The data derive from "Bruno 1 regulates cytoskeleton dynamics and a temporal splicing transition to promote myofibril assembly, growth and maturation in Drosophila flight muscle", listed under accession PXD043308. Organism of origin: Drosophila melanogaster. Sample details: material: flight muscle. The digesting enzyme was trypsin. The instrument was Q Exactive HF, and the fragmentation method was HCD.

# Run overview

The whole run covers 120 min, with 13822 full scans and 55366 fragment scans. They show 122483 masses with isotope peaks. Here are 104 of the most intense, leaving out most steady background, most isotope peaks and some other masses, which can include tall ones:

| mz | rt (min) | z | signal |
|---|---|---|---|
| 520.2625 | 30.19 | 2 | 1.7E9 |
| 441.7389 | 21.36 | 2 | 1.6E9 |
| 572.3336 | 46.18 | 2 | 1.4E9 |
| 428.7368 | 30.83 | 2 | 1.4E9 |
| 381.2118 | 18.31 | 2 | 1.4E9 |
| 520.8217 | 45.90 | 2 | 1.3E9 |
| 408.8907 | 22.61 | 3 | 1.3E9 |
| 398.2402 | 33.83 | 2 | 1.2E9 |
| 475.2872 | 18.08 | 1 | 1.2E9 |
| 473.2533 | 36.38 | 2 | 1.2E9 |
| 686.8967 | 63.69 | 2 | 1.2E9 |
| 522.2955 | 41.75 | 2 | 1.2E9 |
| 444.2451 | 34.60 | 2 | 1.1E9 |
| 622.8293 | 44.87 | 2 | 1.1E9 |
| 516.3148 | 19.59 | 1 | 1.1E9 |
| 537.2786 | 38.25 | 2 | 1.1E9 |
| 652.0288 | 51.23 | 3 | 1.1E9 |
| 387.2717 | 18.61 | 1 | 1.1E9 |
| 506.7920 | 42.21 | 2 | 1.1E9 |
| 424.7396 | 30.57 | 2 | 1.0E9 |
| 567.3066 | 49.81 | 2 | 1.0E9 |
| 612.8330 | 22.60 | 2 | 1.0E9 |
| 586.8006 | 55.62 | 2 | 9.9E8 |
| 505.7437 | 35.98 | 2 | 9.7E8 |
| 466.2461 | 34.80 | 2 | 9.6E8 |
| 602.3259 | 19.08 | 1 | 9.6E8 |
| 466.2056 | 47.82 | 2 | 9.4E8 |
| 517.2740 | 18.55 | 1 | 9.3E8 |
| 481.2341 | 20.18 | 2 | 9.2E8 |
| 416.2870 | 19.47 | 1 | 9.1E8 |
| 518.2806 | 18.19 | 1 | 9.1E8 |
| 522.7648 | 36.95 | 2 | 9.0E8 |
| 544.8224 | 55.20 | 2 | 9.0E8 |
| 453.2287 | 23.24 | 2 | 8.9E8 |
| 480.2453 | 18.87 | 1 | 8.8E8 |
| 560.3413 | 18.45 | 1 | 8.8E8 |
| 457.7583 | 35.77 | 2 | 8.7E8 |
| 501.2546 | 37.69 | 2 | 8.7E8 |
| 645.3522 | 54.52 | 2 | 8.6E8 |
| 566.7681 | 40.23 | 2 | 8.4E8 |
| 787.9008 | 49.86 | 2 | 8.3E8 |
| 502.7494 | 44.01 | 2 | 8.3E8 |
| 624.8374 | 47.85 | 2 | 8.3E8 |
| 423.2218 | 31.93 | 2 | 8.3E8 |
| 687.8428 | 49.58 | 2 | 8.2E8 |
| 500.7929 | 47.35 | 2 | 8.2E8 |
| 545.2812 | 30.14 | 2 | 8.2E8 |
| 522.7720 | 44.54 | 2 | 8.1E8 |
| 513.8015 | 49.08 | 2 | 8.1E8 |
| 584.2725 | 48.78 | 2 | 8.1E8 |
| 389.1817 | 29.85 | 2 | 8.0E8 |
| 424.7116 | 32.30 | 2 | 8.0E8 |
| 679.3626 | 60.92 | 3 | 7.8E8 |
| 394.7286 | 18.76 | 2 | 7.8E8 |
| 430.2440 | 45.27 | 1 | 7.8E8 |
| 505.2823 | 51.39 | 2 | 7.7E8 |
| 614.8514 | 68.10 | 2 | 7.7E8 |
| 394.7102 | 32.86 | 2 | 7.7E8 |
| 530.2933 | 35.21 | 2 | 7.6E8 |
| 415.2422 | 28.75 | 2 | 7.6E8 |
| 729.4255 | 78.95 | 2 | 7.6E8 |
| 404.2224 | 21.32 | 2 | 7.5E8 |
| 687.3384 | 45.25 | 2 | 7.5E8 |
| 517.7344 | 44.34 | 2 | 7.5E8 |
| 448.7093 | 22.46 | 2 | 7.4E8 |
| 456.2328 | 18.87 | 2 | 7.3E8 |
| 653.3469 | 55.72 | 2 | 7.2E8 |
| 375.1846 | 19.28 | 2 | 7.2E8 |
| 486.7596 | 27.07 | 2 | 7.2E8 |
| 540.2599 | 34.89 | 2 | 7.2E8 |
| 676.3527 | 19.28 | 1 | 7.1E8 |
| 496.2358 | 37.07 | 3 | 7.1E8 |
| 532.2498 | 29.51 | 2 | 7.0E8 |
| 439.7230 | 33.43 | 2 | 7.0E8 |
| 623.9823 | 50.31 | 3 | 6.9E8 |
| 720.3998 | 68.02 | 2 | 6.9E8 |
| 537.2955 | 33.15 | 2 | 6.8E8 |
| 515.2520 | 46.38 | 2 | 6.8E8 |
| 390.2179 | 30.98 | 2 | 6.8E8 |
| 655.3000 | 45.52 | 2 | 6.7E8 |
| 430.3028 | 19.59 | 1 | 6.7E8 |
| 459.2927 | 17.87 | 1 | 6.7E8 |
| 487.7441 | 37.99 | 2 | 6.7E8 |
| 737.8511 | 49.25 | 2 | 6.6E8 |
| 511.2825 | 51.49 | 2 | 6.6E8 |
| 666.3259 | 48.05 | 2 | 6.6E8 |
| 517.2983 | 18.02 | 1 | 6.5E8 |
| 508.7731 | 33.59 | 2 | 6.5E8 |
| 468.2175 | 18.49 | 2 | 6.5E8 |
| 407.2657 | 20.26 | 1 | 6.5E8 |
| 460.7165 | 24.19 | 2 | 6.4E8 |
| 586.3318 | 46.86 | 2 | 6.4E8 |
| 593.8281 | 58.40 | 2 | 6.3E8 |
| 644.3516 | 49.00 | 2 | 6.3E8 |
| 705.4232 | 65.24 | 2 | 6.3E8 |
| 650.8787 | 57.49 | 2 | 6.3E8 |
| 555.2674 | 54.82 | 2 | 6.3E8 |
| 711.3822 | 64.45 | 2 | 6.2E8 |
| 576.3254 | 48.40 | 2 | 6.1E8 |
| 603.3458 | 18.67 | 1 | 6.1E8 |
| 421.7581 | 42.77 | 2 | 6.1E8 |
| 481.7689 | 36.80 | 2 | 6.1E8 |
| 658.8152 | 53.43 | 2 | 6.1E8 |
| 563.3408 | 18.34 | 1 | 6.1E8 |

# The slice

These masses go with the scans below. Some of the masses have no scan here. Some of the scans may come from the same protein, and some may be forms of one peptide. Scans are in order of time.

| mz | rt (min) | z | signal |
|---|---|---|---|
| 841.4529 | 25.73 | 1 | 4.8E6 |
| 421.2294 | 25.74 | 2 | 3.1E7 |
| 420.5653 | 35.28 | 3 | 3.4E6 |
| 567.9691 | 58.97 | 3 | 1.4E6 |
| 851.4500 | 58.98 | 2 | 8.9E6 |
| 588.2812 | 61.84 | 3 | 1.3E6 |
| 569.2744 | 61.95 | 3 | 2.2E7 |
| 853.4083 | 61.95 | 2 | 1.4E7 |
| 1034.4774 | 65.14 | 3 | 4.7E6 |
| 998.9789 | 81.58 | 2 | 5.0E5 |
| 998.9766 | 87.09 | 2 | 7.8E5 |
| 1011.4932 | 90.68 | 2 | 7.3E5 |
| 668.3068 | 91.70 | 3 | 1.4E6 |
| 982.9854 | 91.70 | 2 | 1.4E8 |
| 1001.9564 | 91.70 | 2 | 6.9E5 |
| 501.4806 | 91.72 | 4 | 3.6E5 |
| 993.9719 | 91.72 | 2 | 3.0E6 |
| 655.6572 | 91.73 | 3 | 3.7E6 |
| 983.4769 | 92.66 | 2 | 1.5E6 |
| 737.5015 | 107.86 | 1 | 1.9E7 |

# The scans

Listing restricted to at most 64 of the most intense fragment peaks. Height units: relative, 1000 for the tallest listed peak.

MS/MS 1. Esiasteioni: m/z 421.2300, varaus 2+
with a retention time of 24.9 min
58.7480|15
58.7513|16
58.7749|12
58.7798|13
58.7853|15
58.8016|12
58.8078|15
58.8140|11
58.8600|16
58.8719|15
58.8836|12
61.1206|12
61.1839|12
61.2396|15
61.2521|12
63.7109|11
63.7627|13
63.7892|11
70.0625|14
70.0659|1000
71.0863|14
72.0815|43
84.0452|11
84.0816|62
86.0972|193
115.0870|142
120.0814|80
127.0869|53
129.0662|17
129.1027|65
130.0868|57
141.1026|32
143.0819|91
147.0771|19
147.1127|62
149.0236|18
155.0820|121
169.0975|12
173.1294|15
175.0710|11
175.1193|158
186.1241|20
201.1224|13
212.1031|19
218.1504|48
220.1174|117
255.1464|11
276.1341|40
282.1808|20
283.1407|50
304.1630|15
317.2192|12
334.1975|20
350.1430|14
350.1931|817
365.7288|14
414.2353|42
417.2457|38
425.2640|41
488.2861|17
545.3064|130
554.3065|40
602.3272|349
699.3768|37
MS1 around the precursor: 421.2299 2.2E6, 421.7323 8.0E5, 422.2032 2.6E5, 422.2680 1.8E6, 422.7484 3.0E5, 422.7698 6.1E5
Best hit: AAPGGAIER - firm, 99%
Ion assignments: {"immonium P": 70.0659, "y7²⁺": 350.1931, "y6": 602.3272, "immonium L/I": 86.0972, "y1": 175.1193, "a2": 115.0870, "y5": 545.3064, "internal PG": 155.0820, "b2": 143.0819, "internal PG-CO": 127.0869, "internal APGG": 283.1407, "y3": 417.2457, "y7": 699.3768, "internal AP-CO": 141.1026, "internal PGG": 212.1031, "y4": 488.2861, "internal GA": 129.0662, "y2": 304.1630, "internal AP": 169.0975, "immonium E-H2O": 84.0452}

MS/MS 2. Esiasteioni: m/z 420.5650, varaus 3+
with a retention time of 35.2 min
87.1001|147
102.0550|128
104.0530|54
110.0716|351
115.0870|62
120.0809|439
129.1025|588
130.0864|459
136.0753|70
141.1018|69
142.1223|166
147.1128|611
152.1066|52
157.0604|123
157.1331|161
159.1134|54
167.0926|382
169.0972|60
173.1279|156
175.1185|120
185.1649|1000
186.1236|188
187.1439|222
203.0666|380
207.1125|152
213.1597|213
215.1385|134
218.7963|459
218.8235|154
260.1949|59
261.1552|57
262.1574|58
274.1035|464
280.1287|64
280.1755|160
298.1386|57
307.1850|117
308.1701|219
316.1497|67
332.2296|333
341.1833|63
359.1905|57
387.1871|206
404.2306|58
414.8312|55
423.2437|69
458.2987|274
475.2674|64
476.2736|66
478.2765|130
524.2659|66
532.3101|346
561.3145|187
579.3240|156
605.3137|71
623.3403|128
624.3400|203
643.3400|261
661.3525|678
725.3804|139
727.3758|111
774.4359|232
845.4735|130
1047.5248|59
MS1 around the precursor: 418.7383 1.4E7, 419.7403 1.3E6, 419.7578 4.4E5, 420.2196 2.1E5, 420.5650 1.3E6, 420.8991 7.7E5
Best hit: VLSDAIEAEK[Carbamidomethyl]K - fair, 75%; else other - speculative, 25%
Ion assignments: {"a2": 185.1649, "y5": 661.3525, "y1": 147.1128, "y1-H2O": 129.1025, "internal SDA": 274.1035, "y1-NH3": 130.0864, "y4": 532.3101, "y2": 332.2296, "y5-H2O": 643.3400, "y6": 774.4359, "b2": 213.1597, "internal LSDA": 387.1871, "y7": 845.4735, "immonium E": 102.0550, "y7²⁺": 423.2437, "internal LSD": 316.1497, "y9²⁺": 524.2659, "y9": 1047.5248, "internal LSD-H2O": 298.1386}

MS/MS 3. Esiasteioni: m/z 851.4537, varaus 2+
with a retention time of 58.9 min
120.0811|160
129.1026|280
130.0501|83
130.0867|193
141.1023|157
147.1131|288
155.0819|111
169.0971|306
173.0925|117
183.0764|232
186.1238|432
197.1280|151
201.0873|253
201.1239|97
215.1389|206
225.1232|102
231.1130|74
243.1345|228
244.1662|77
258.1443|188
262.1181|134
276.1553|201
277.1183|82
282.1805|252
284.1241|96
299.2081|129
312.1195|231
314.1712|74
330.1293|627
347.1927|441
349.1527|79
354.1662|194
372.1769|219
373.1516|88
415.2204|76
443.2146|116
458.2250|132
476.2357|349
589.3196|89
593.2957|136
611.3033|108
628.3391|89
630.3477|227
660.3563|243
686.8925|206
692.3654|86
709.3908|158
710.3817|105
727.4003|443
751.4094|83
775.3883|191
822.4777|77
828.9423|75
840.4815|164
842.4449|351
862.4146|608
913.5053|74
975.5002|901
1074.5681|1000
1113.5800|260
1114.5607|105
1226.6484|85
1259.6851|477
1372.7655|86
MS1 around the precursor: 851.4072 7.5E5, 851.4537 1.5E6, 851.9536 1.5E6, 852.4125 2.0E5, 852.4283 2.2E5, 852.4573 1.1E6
Best hit: EAELK[Carbamidomethyl]VLSDAIEAEK - good, 90%
Ion assignments: {"y10": 1074.5681, "y9": 975.5002, "b3": 330.1293, "y8": 862.4146, "y11": 1259.6851, "b6": 727.4003, "y3": 347.1927, "precursor-H2O²⁺": 842.4449, "y4": 476.2357, "y1": 147.1131, "y1-H2O": 129.1026, "b10": 1113.5800, "b2": 201.0873, "y6": 660.3563, "b2-H2O": 183.0764, "b3-H2O": 312.1195, "internal EL": 243.1345, "y11²⁺": 630.3477, "y12²⁺": 686.8925, "internal EL-CO": 215.1389, "y2": 276.1553, "y1-NH3": 130.0867, "y7": 775.3883, "y2-H2O": 258.1443, "b7": 840.4815, "b6-H2O": 709.3908, "y4-H2O": 458.2250, "internal LK[Carbamidomethyl]": 299.2081, "a2": 173.0925, "b4": 443.2146, "b5-NH3": 611.3033, "internal EL-H2O": 225.1232, "internal LS": 201.1239, "y5": 589.3196, "y12": 1372.7655, "y13²⁺": 751.4094, "b7-H2O": 822.4777, "a4": 415.2204, "internal AEL": 314.1712}

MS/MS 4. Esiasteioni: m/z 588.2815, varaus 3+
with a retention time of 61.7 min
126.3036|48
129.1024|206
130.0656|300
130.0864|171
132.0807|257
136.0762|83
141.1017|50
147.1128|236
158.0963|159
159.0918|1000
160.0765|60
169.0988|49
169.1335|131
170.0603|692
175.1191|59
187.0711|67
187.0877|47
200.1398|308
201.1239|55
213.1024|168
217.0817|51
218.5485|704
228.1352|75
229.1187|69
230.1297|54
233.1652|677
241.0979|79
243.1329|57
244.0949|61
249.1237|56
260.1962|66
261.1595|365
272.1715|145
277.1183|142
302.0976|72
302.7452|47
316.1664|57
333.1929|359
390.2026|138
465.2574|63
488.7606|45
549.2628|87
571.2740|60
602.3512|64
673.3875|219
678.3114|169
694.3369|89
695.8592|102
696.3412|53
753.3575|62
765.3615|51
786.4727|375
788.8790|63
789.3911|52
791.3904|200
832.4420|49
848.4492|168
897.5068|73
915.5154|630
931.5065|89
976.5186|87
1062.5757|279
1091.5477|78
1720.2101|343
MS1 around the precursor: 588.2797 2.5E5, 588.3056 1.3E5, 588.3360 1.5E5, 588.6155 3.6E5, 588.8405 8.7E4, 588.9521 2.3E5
Best hit: WADGEIDK[Carbamidomethyl]IESEWK - good, 90%
Ion assignments: {"immonium W": 159.0918, "y2": 333.1929, "y1": 147.1128, "y1-H2O": 129.1024, "y6": 791.3904, "y1-NH3": 130.0864, "y5": 678.3114, "y11²⁺": 695.8592, "y4": 549.2628, "y7": 976.5186, "y8": 1091.5477, "internal DGE": 302.0976, "y13²⁺": 788.8790, "y12²⁺": 753.3575, "internal ADG": 244.0949, "y2-NH3": 316.1664, "a2": 230.1297, "y7²⁺": 488.7606}

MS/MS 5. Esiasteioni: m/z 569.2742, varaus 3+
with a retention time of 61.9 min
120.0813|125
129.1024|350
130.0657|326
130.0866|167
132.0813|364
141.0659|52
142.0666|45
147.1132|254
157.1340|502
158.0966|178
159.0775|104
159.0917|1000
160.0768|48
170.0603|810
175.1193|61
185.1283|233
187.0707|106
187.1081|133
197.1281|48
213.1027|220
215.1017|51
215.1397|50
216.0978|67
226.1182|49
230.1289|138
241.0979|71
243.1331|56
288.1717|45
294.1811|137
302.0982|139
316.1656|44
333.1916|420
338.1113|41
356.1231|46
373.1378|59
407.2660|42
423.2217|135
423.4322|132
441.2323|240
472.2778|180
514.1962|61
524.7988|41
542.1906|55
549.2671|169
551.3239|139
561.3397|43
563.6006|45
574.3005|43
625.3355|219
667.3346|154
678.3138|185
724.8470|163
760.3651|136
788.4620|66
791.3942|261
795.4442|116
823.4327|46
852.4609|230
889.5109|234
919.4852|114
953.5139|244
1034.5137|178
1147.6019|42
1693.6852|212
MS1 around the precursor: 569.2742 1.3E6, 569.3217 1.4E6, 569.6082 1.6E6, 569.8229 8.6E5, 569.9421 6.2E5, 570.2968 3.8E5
Compared with scan 4, the neutral mass is about 57.02 Da lighter. Shared peaks include scan 4's y1, y2, y4, y5 and y6. Shifted by that mass, divided by the ion's charge: scan 4's y7 to 919.4852, y8 to 1034.5137, y11²⁺ to 667.3346, y12²⁺ to 724.8470, y13²⁺ to 760.3651.
Best hit: WADGEIDKIESEWK - firm, 99%
Ion assignments: {"immonium W": 159.0917, "y2": 333.1916, "y1-H2O": 129.1024, "y6": 791.3942, "y1": 147.1132, "y5": 678.3138, "y8": 1034.5137, "y4": 549.2671, "y1-NH3": 130.0866, "y12²⁺": 724.8470, "y11²⁺": 667.3346, "internal DGE": 302.0982, "a2": 230.1289, "y13²⁺": 760.3651, "y7": 919.4852, "internal ADGE": 373.1378, "precursor-NH3³⁺": 563.6006, "y2-NH3": 316.1656, "y9²⁺": 574.3005, "y9": 1147.6019}
Apparently also in the isolation window: ALTGGIAM[Oxidation]LFK/2 at m/z 569.32, with b2 185.1283, y2 294.1811, y3 407.2660, y5 625.3355, y7 795.4442, y8 852.4609, y9 953.5139

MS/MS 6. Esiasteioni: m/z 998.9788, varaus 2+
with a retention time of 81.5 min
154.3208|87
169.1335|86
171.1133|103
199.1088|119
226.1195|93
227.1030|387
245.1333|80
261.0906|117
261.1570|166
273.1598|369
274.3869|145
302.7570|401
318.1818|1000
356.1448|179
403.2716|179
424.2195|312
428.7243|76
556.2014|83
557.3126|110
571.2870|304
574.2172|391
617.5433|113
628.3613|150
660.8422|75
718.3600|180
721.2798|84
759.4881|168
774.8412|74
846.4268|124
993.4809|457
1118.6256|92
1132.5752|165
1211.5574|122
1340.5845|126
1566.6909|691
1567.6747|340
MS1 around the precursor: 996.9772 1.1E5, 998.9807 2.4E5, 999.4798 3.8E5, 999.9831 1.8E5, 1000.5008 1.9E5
Best hit: LGFLPEEW[Dioxidation]FQFFYNK - good, 90%
Ion assignments: {"b3": 318.1818, "y11": 1566.6909, "y7": 993.4809, "internal PEEW[Dioxidation]": 574.2172, "internal PE": 227.1030, "y3": 424.2195, "y4": 571.2870, "y5": 718.3600, "internal PEE": 356.1448, "y2": 261.1570, "y9": 1340.5845, "y6": 846.4268, "y8": 1211.5574, "internal PE-CO": 199.1088, "b2": 171.1133, "internal PEEW[Dioxidation]F": 721.2798, "y11-H2O²⁺": 774.8412}

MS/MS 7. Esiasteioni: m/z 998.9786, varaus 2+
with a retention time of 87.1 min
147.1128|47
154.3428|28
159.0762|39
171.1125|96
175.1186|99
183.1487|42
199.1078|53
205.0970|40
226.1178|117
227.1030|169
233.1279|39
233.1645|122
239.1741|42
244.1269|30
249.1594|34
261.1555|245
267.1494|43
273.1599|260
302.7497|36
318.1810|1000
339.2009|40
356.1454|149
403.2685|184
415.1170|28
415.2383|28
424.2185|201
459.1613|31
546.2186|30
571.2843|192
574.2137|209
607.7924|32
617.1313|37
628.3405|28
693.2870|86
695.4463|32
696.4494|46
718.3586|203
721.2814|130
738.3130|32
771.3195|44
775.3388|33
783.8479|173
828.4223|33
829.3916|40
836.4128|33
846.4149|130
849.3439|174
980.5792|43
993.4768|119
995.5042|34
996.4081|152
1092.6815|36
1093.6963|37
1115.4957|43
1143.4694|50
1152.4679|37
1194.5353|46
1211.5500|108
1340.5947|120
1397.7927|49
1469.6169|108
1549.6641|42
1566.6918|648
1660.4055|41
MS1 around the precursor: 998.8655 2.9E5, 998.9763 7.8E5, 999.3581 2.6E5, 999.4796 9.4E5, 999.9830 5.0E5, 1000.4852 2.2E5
Same precursor as scan 6, but 6 min later. Shared peaks include scan 6's y3, y4, y5, y6, y7, y8, y9 and y11.
Best hit: LGFLPEEW[Dioxidation]FQFFYNK - good, 90%
Ion assignments: {"b3": 318.1810, "y11": 1566.6918, "y2": 261.1555, "internal PEEW[Dioxidation]": 574.2137, "y5": 718.3586, "y3": 424.2185, "y4": 571.2843, "internal PEEW[Dioxidation]FQ": 849.3439, "y11²⁺": 783.8479, "internal PE": 227.1030, "internal PEE": 356.1454, "y6": 846.4149, "internal PEEW[Dioxidation]F": 721.2814, "y9": 1340.5947, "y7": 993.4768, "y8": 1211.5500, "b2": 171.1125, "internal PE-CO": 199.1078, "y1": 147.1128, "y8-NH3": 1194.5353, "y11-NH3": 1549.6641, "y6-NH3": 829.3916, "internal GF": 205.0970, "y11-NH3²⁺": 775.3388, "y2-NH3": 244.1269}

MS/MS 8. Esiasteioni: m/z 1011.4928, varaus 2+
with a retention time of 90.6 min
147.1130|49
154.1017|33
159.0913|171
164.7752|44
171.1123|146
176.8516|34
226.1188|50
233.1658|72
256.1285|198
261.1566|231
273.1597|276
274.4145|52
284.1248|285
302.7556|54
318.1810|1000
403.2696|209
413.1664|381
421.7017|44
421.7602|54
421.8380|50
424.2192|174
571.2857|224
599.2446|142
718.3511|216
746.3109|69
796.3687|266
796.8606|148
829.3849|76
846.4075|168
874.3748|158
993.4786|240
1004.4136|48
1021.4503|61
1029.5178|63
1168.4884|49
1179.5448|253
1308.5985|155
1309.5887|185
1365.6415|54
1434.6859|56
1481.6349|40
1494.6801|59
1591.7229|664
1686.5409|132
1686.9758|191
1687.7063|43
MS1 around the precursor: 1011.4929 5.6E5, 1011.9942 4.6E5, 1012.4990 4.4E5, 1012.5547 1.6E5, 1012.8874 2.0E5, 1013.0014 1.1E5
Against scan 6, this peptide measures about 25.03 Da heavier. Shared peaks include that scan's b2, b3, y2, y3, y4, y5, y6 and y7. Moved by the same mass: that scan's y11 to 1591.7229.
Best hit: LGFLPE[Carbamidomethyl]EWFQFFYNK - tentative, 50%; else LGFLPEE[Carbamidomethyl]WFQFFYNK - speculative, 20%; else other - speculative, 30%
Positional isomers that this scan does not fully resolve.
Ion assignments for the leading candidate: {"b3": 318.1810, "y11": 1591.7229, "internal PE[Carbamidomethyl]E": 413.1664, "internal PE[Carbamidomethyl]": 284.1248, "y11²⁺": 796.3687, "y8": 1179.5448, "y7": 993.4786, "y2": 261.1566, "y4": 571.2857, "y5": 718.3511, "internal PE[Carbamidomethyl]-CO": 256.1285, "y3": 424.2192, "immonium W": 159.0913, "y6": 846.4075, "internal PE[Carbamidomethyl]EWFQ": 874.3748, "y9": 1308.5985, "b2": 171.1123, "internal PE[Carbamidomethyl]EW": 599.2446, "y6-NH3": 829.3849, "internal PE[Carbamidomethyl]EWF": 746.3109, "b8": 1029.5178, "y10": 1494.6801, "b11-NH3": 1434.6859, "y1": 147.1130}

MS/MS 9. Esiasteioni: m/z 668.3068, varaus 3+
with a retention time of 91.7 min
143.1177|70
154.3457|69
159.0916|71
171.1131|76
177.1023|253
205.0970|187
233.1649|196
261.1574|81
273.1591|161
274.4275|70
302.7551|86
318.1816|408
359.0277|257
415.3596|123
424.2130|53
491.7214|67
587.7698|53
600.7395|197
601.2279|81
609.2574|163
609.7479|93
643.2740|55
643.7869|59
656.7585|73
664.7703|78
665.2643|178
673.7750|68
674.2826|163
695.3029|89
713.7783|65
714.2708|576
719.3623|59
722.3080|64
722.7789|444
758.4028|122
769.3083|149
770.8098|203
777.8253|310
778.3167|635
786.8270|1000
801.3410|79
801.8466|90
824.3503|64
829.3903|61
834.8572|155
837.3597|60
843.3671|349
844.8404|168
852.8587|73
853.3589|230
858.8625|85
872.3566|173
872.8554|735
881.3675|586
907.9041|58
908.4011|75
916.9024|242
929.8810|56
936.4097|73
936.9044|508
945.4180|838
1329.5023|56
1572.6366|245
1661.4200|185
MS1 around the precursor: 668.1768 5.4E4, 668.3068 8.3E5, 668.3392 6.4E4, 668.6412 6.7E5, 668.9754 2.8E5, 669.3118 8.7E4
Relative to scan 6, the neutral mass is about 5.96 Da heavier. The peaks in common include scan 6's b2, b3, y2 and y3. Shifted by that mass: scan 6's y11 to 1572.6366.
Best hit: LGFLPEEWFQFFYNK with a calcium ion in place of two protons (+37.947 Da); the site is not settled - good, 90%
Ion assignments: {"y11²⁺": 786.8270, "y14²⁺": 945.4180, "y11-NH3²⁺": 778.3167, "y14-NH3²⁺": 936.9044, "b3": 318.1816, "y12²⁺": 843.3671, "y11-H2O²⁺": 777.8253, "internal GF-CO": 177.1023, "y11": 1572.6366, "y13²⁺": 916.9024, "internal GF": 205.0970, "y9-NH3²⁺": 665.2643, "y12-NH3²⁺": 834.8572, "y2": 261.1574, "y9-H2O²⁺": 664.7703, "b2": 171.1131, "y13-NH3²⁺": 908.4011, "y14-H2O²⁺": 936.4097, "immonium W": 159.0916, "a2": 143.1177, "y9²⁺": 673.7750, "b7": 824.3503, "y6-NH3": 829.3903, "y13-H2O²⁺": 907.9041, "y3": 424.2130}

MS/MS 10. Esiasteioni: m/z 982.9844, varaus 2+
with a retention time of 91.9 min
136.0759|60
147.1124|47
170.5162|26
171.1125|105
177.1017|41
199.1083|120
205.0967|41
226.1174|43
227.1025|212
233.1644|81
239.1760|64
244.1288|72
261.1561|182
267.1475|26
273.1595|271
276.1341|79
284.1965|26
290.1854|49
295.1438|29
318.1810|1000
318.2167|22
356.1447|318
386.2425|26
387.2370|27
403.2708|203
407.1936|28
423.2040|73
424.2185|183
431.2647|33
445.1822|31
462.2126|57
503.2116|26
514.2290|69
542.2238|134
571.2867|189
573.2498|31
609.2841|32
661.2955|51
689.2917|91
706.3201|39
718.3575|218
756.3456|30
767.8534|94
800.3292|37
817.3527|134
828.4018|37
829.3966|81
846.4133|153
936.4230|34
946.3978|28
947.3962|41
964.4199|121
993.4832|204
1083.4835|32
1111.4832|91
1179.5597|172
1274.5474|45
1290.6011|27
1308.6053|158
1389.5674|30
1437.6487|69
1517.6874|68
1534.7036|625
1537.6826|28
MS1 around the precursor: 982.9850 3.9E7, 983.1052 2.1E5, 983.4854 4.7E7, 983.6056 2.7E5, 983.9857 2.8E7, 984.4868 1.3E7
Compared with scan 7, the neutral mass is about 31.99 Da lighter. Recurring here: that scan's b3, y1, y2, y3, y4, y5, y6 and y7. Shifted by that mass, divided by the ion's charge: that scan's y8 to 1179.5597, y9 to 1308.6053, y11 to 1534.7036, y11²⁺ to 767.8534.
Best hit: LGFLPEEWFQFFYNK - firm, 99%
Ion assignments: {"b3": 318.1810, "y11": 1534.7036, "internal PEE": 356.1447, "y5": 718.3575, "internal PE": 227.1025, "y7": 993.4832, "a4": 403.2708, "y4": 571.2867, "y3": 424.2185, "y2": 261.1561, "y8": 1179.5597, "y9": 1308.6053, "y6": 846.4133, "internal PEEWFQ": 817.3527, "internal PEEW": 542.2238, "internal PE-CO": 199.1083, "b2": 171.1125, "y11²⁺": 767.8534, "internal PEEWF": 689.2917, "internal FQ": 276.1341, "internal FQF": 423.2040, "y2-NH3": 244.1288, "y10": 1437.6487, "immonium Y": 136.0759, "internal WFQ": 462.2126, "a3": 290.1854, "y1": 147.1124, "internal GF-CO": 177.1017, "internal GF": 205.0967, "b4": 431.2647, "internal WFQF": 609.2841, "internal FF": 295.1438, "y3-NH3": 407.1936, "y9-H2O": 1290.6011, "internal FF-CO": 267.1475}

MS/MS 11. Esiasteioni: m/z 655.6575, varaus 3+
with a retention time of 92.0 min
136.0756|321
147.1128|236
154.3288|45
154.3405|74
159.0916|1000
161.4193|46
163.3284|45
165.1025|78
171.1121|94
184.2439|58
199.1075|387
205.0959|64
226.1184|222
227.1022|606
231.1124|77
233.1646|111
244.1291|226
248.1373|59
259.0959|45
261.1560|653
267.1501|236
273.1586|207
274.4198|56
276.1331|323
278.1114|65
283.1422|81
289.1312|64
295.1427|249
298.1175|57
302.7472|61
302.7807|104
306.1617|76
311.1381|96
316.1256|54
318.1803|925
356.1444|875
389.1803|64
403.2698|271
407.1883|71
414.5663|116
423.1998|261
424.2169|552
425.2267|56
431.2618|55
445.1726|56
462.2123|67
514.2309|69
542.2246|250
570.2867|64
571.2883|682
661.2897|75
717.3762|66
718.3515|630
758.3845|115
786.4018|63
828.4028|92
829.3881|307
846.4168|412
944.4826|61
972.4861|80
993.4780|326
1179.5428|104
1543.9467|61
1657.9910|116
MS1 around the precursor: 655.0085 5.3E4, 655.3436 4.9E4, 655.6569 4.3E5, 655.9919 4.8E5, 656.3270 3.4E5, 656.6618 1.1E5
The same neutral mass as scan 10, at another charge and at about the same time. The peaks in common include that scan's y1, y2, y3, y4, y5, y6, y7 and y8.
Best hit: LGFLPEEWFQFFYNK - firm, 99%
Ion assignments: {"immonium W": 159.0916, "b3": 318.1803, "internal PEE": 356.1444, "y4": 571.2883, "y2": 261.1560, "y5": 718.3515, "internal PE": 227.1022, "y3": 424.2169, "y6": 846.4168, "internal PE-CO": 199.1075, "y7": 993.4780, "internal FQ": 276.1331, "immonium Y": 136.0756, "y6-NH3": 829.3881, "a4": 403.2698, "internal FQF": 423.1998, "internal PEEW": 542.2246, "internal FF": 295.1427, "y1": 147.1128, "internal FF-CO": 267.1501, "y2-NH3": 244.1291, "y8": 1179.5428, "internal FY": 311.1381, "b2": 171.1121, "internal FY-CO": 283.1422, "b8": 972.4861, "y3-NH3": 407.1883, "internal WFQ": 462.2123, "internal YN": 278.1114, "internal GF": 205.0959, "b7": 786.4018, "a8": 944.4826, "internal FQ-CO": 248.1373, "internal EW-H2O": 298.1175, "internal EEW": 445.1726, "b4": 431.2618, "internal EW": 316.1256}

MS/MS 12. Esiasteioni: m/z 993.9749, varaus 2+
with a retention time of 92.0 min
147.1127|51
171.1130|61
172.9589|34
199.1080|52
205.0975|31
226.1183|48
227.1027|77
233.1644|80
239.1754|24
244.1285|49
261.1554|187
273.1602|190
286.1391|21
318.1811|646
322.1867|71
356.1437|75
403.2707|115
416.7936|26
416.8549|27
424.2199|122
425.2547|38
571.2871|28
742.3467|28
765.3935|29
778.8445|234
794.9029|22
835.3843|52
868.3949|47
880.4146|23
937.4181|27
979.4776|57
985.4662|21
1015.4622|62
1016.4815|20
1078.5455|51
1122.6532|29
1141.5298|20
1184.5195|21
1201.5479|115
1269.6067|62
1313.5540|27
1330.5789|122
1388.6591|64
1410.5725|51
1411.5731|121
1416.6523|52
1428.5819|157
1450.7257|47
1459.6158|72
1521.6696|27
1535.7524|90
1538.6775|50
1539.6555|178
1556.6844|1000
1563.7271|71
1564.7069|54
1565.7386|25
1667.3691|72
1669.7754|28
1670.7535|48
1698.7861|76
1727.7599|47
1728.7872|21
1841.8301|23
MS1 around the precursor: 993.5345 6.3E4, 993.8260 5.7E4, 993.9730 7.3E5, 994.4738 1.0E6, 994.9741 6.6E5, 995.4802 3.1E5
Best hit: unassigned

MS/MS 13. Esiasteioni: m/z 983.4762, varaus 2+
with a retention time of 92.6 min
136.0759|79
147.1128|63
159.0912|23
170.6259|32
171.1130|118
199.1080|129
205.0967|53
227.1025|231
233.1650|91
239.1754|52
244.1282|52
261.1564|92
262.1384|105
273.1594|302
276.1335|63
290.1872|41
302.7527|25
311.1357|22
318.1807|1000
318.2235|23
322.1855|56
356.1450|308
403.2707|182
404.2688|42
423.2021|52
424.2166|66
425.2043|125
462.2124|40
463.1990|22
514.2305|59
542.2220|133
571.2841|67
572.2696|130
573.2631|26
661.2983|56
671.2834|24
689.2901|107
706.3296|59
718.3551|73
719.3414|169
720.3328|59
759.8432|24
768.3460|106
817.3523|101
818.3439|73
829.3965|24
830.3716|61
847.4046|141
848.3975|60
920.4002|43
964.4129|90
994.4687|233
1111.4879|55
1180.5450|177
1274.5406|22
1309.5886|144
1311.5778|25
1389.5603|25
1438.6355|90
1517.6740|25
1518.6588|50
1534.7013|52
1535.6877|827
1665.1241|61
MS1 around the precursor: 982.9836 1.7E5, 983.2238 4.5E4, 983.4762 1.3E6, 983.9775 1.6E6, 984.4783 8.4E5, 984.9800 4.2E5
Relative to scan 10, this peptide measures about 0.98 Da heavier. The peaks in common include scan 10's b2, b3 and y1. Shifted by that mass: that scan's y2 to 262.1384, y3 to 425.2043, y4 to 572.2696, y5 to 719.3414, y6 to 847.4046.
Best hit: LGFLPEEWFQFFYN[Deamidated]K - good, 90%
Ion assignments: {"b3": 318.1807, "y11": 1535.6877, "internal PEE": 356.1450, "y7": 994.4687, "internal PE": 227.1025, "y8": 1180.5450, "y5": 719.3414, "y9": 1309.5886, "y6": 847.4046, "internal PEEW": 542.2220, "y4": 572.2696, "internal PE-CO": 199.1080, "y3": 425.2043, "b2": 171.1130, "internal PEEWF": 689.2901, "y11²⁺": 768.3460, "y2": 262.1384, "internal PEEWFQ": 817.3523, "y10": 1438.6355, "immonium Y": 136.0759, "y1": 147.1128, "internal FQ": 276.1335, "y6-NH3": 830.3716, "internal GF": 205.0967, "internal FQF": 423.2021, "y2-H2O": 244.1282, "y11-NH3": 1518.6588, "a3": 290.1872, "internal WFQ": 462.2124, "y11-H2O": 1517.6740, "immonium W": 159.0912, "internal EWF": 463.1990}

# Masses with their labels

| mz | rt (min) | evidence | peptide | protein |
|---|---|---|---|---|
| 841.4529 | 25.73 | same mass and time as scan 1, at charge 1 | AAPGGAIER | ATPsynB |
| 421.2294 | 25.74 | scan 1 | AAPGGAIER | ATPsynB |
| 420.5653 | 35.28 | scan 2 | VLSDAIEAEK[Carbamidomethyl]K (uncertain) | ATPsynB, if the peptide is right |
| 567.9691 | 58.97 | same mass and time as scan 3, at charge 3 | EAELK[Carbamidomethyl]VLSDAIEAEK | ATPsynB |
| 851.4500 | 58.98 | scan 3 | EAELK[Carbamidomethyl]VLSDAIEAEK | ATPsynB |
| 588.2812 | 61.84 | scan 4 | WADGEIDK[Carbamidomethyl]IESEWK | ATPsynB |
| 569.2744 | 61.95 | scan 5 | WADGEIDKIESEWK | ATPsynB |
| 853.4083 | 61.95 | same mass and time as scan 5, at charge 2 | WADGEIDKIESEWK | ATPsynB |
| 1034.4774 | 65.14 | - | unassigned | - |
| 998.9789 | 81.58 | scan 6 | LGFLPEEW[Dioxidation]FQFFYNK | ATPsynB |
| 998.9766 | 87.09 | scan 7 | LGFLPEEW[Dioxidation]FQFFYNK | ATPsynB |
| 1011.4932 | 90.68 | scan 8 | LGFLPE[Carbamidomethyl]EWFQFFYNK (uncertain) | ATPsynB, if the peptide is right |
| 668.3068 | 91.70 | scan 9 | LGFLPEEWFQFFYNK plus a calcium ion in place of two protons (+37.947 Da), site not determined | ATPsynB |
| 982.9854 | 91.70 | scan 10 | LGFLPEEWFQFFYNK | ATPsynB |
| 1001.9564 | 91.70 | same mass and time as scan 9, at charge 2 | LGFLPEEWFQFFYNK with a calcium ion in place of two protons (+37.947 Da) (unlocalised) | ATPsynB |
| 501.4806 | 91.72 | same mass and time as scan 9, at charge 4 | LGFLPEEWFQFFYNK with a calcium ion in place of two protons (+37.947 Da) (unlocalised) | ATPsynB |
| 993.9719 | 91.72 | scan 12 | unassigned | - |
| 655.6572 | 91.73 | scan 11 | LGFLPEEWFQFFYNK | ATPsynB |
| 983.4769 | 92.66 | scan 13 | LGFLPEEWFQFFYN[Deamidated]K | ATPsynB |
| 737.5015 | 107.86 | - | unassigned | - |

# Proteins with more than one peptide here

- Scans 1, 3, 4, 5, 6, 7, 9, 10, 11 and 13: 4 peptides of ATP synthase subunit b, mitochondrial (ATPsynB, Q94516). These scans cover residues 26-34, 46-60, 113-126 and 130-144 of its 243 residues. Scans 2 and 8 may belong here too.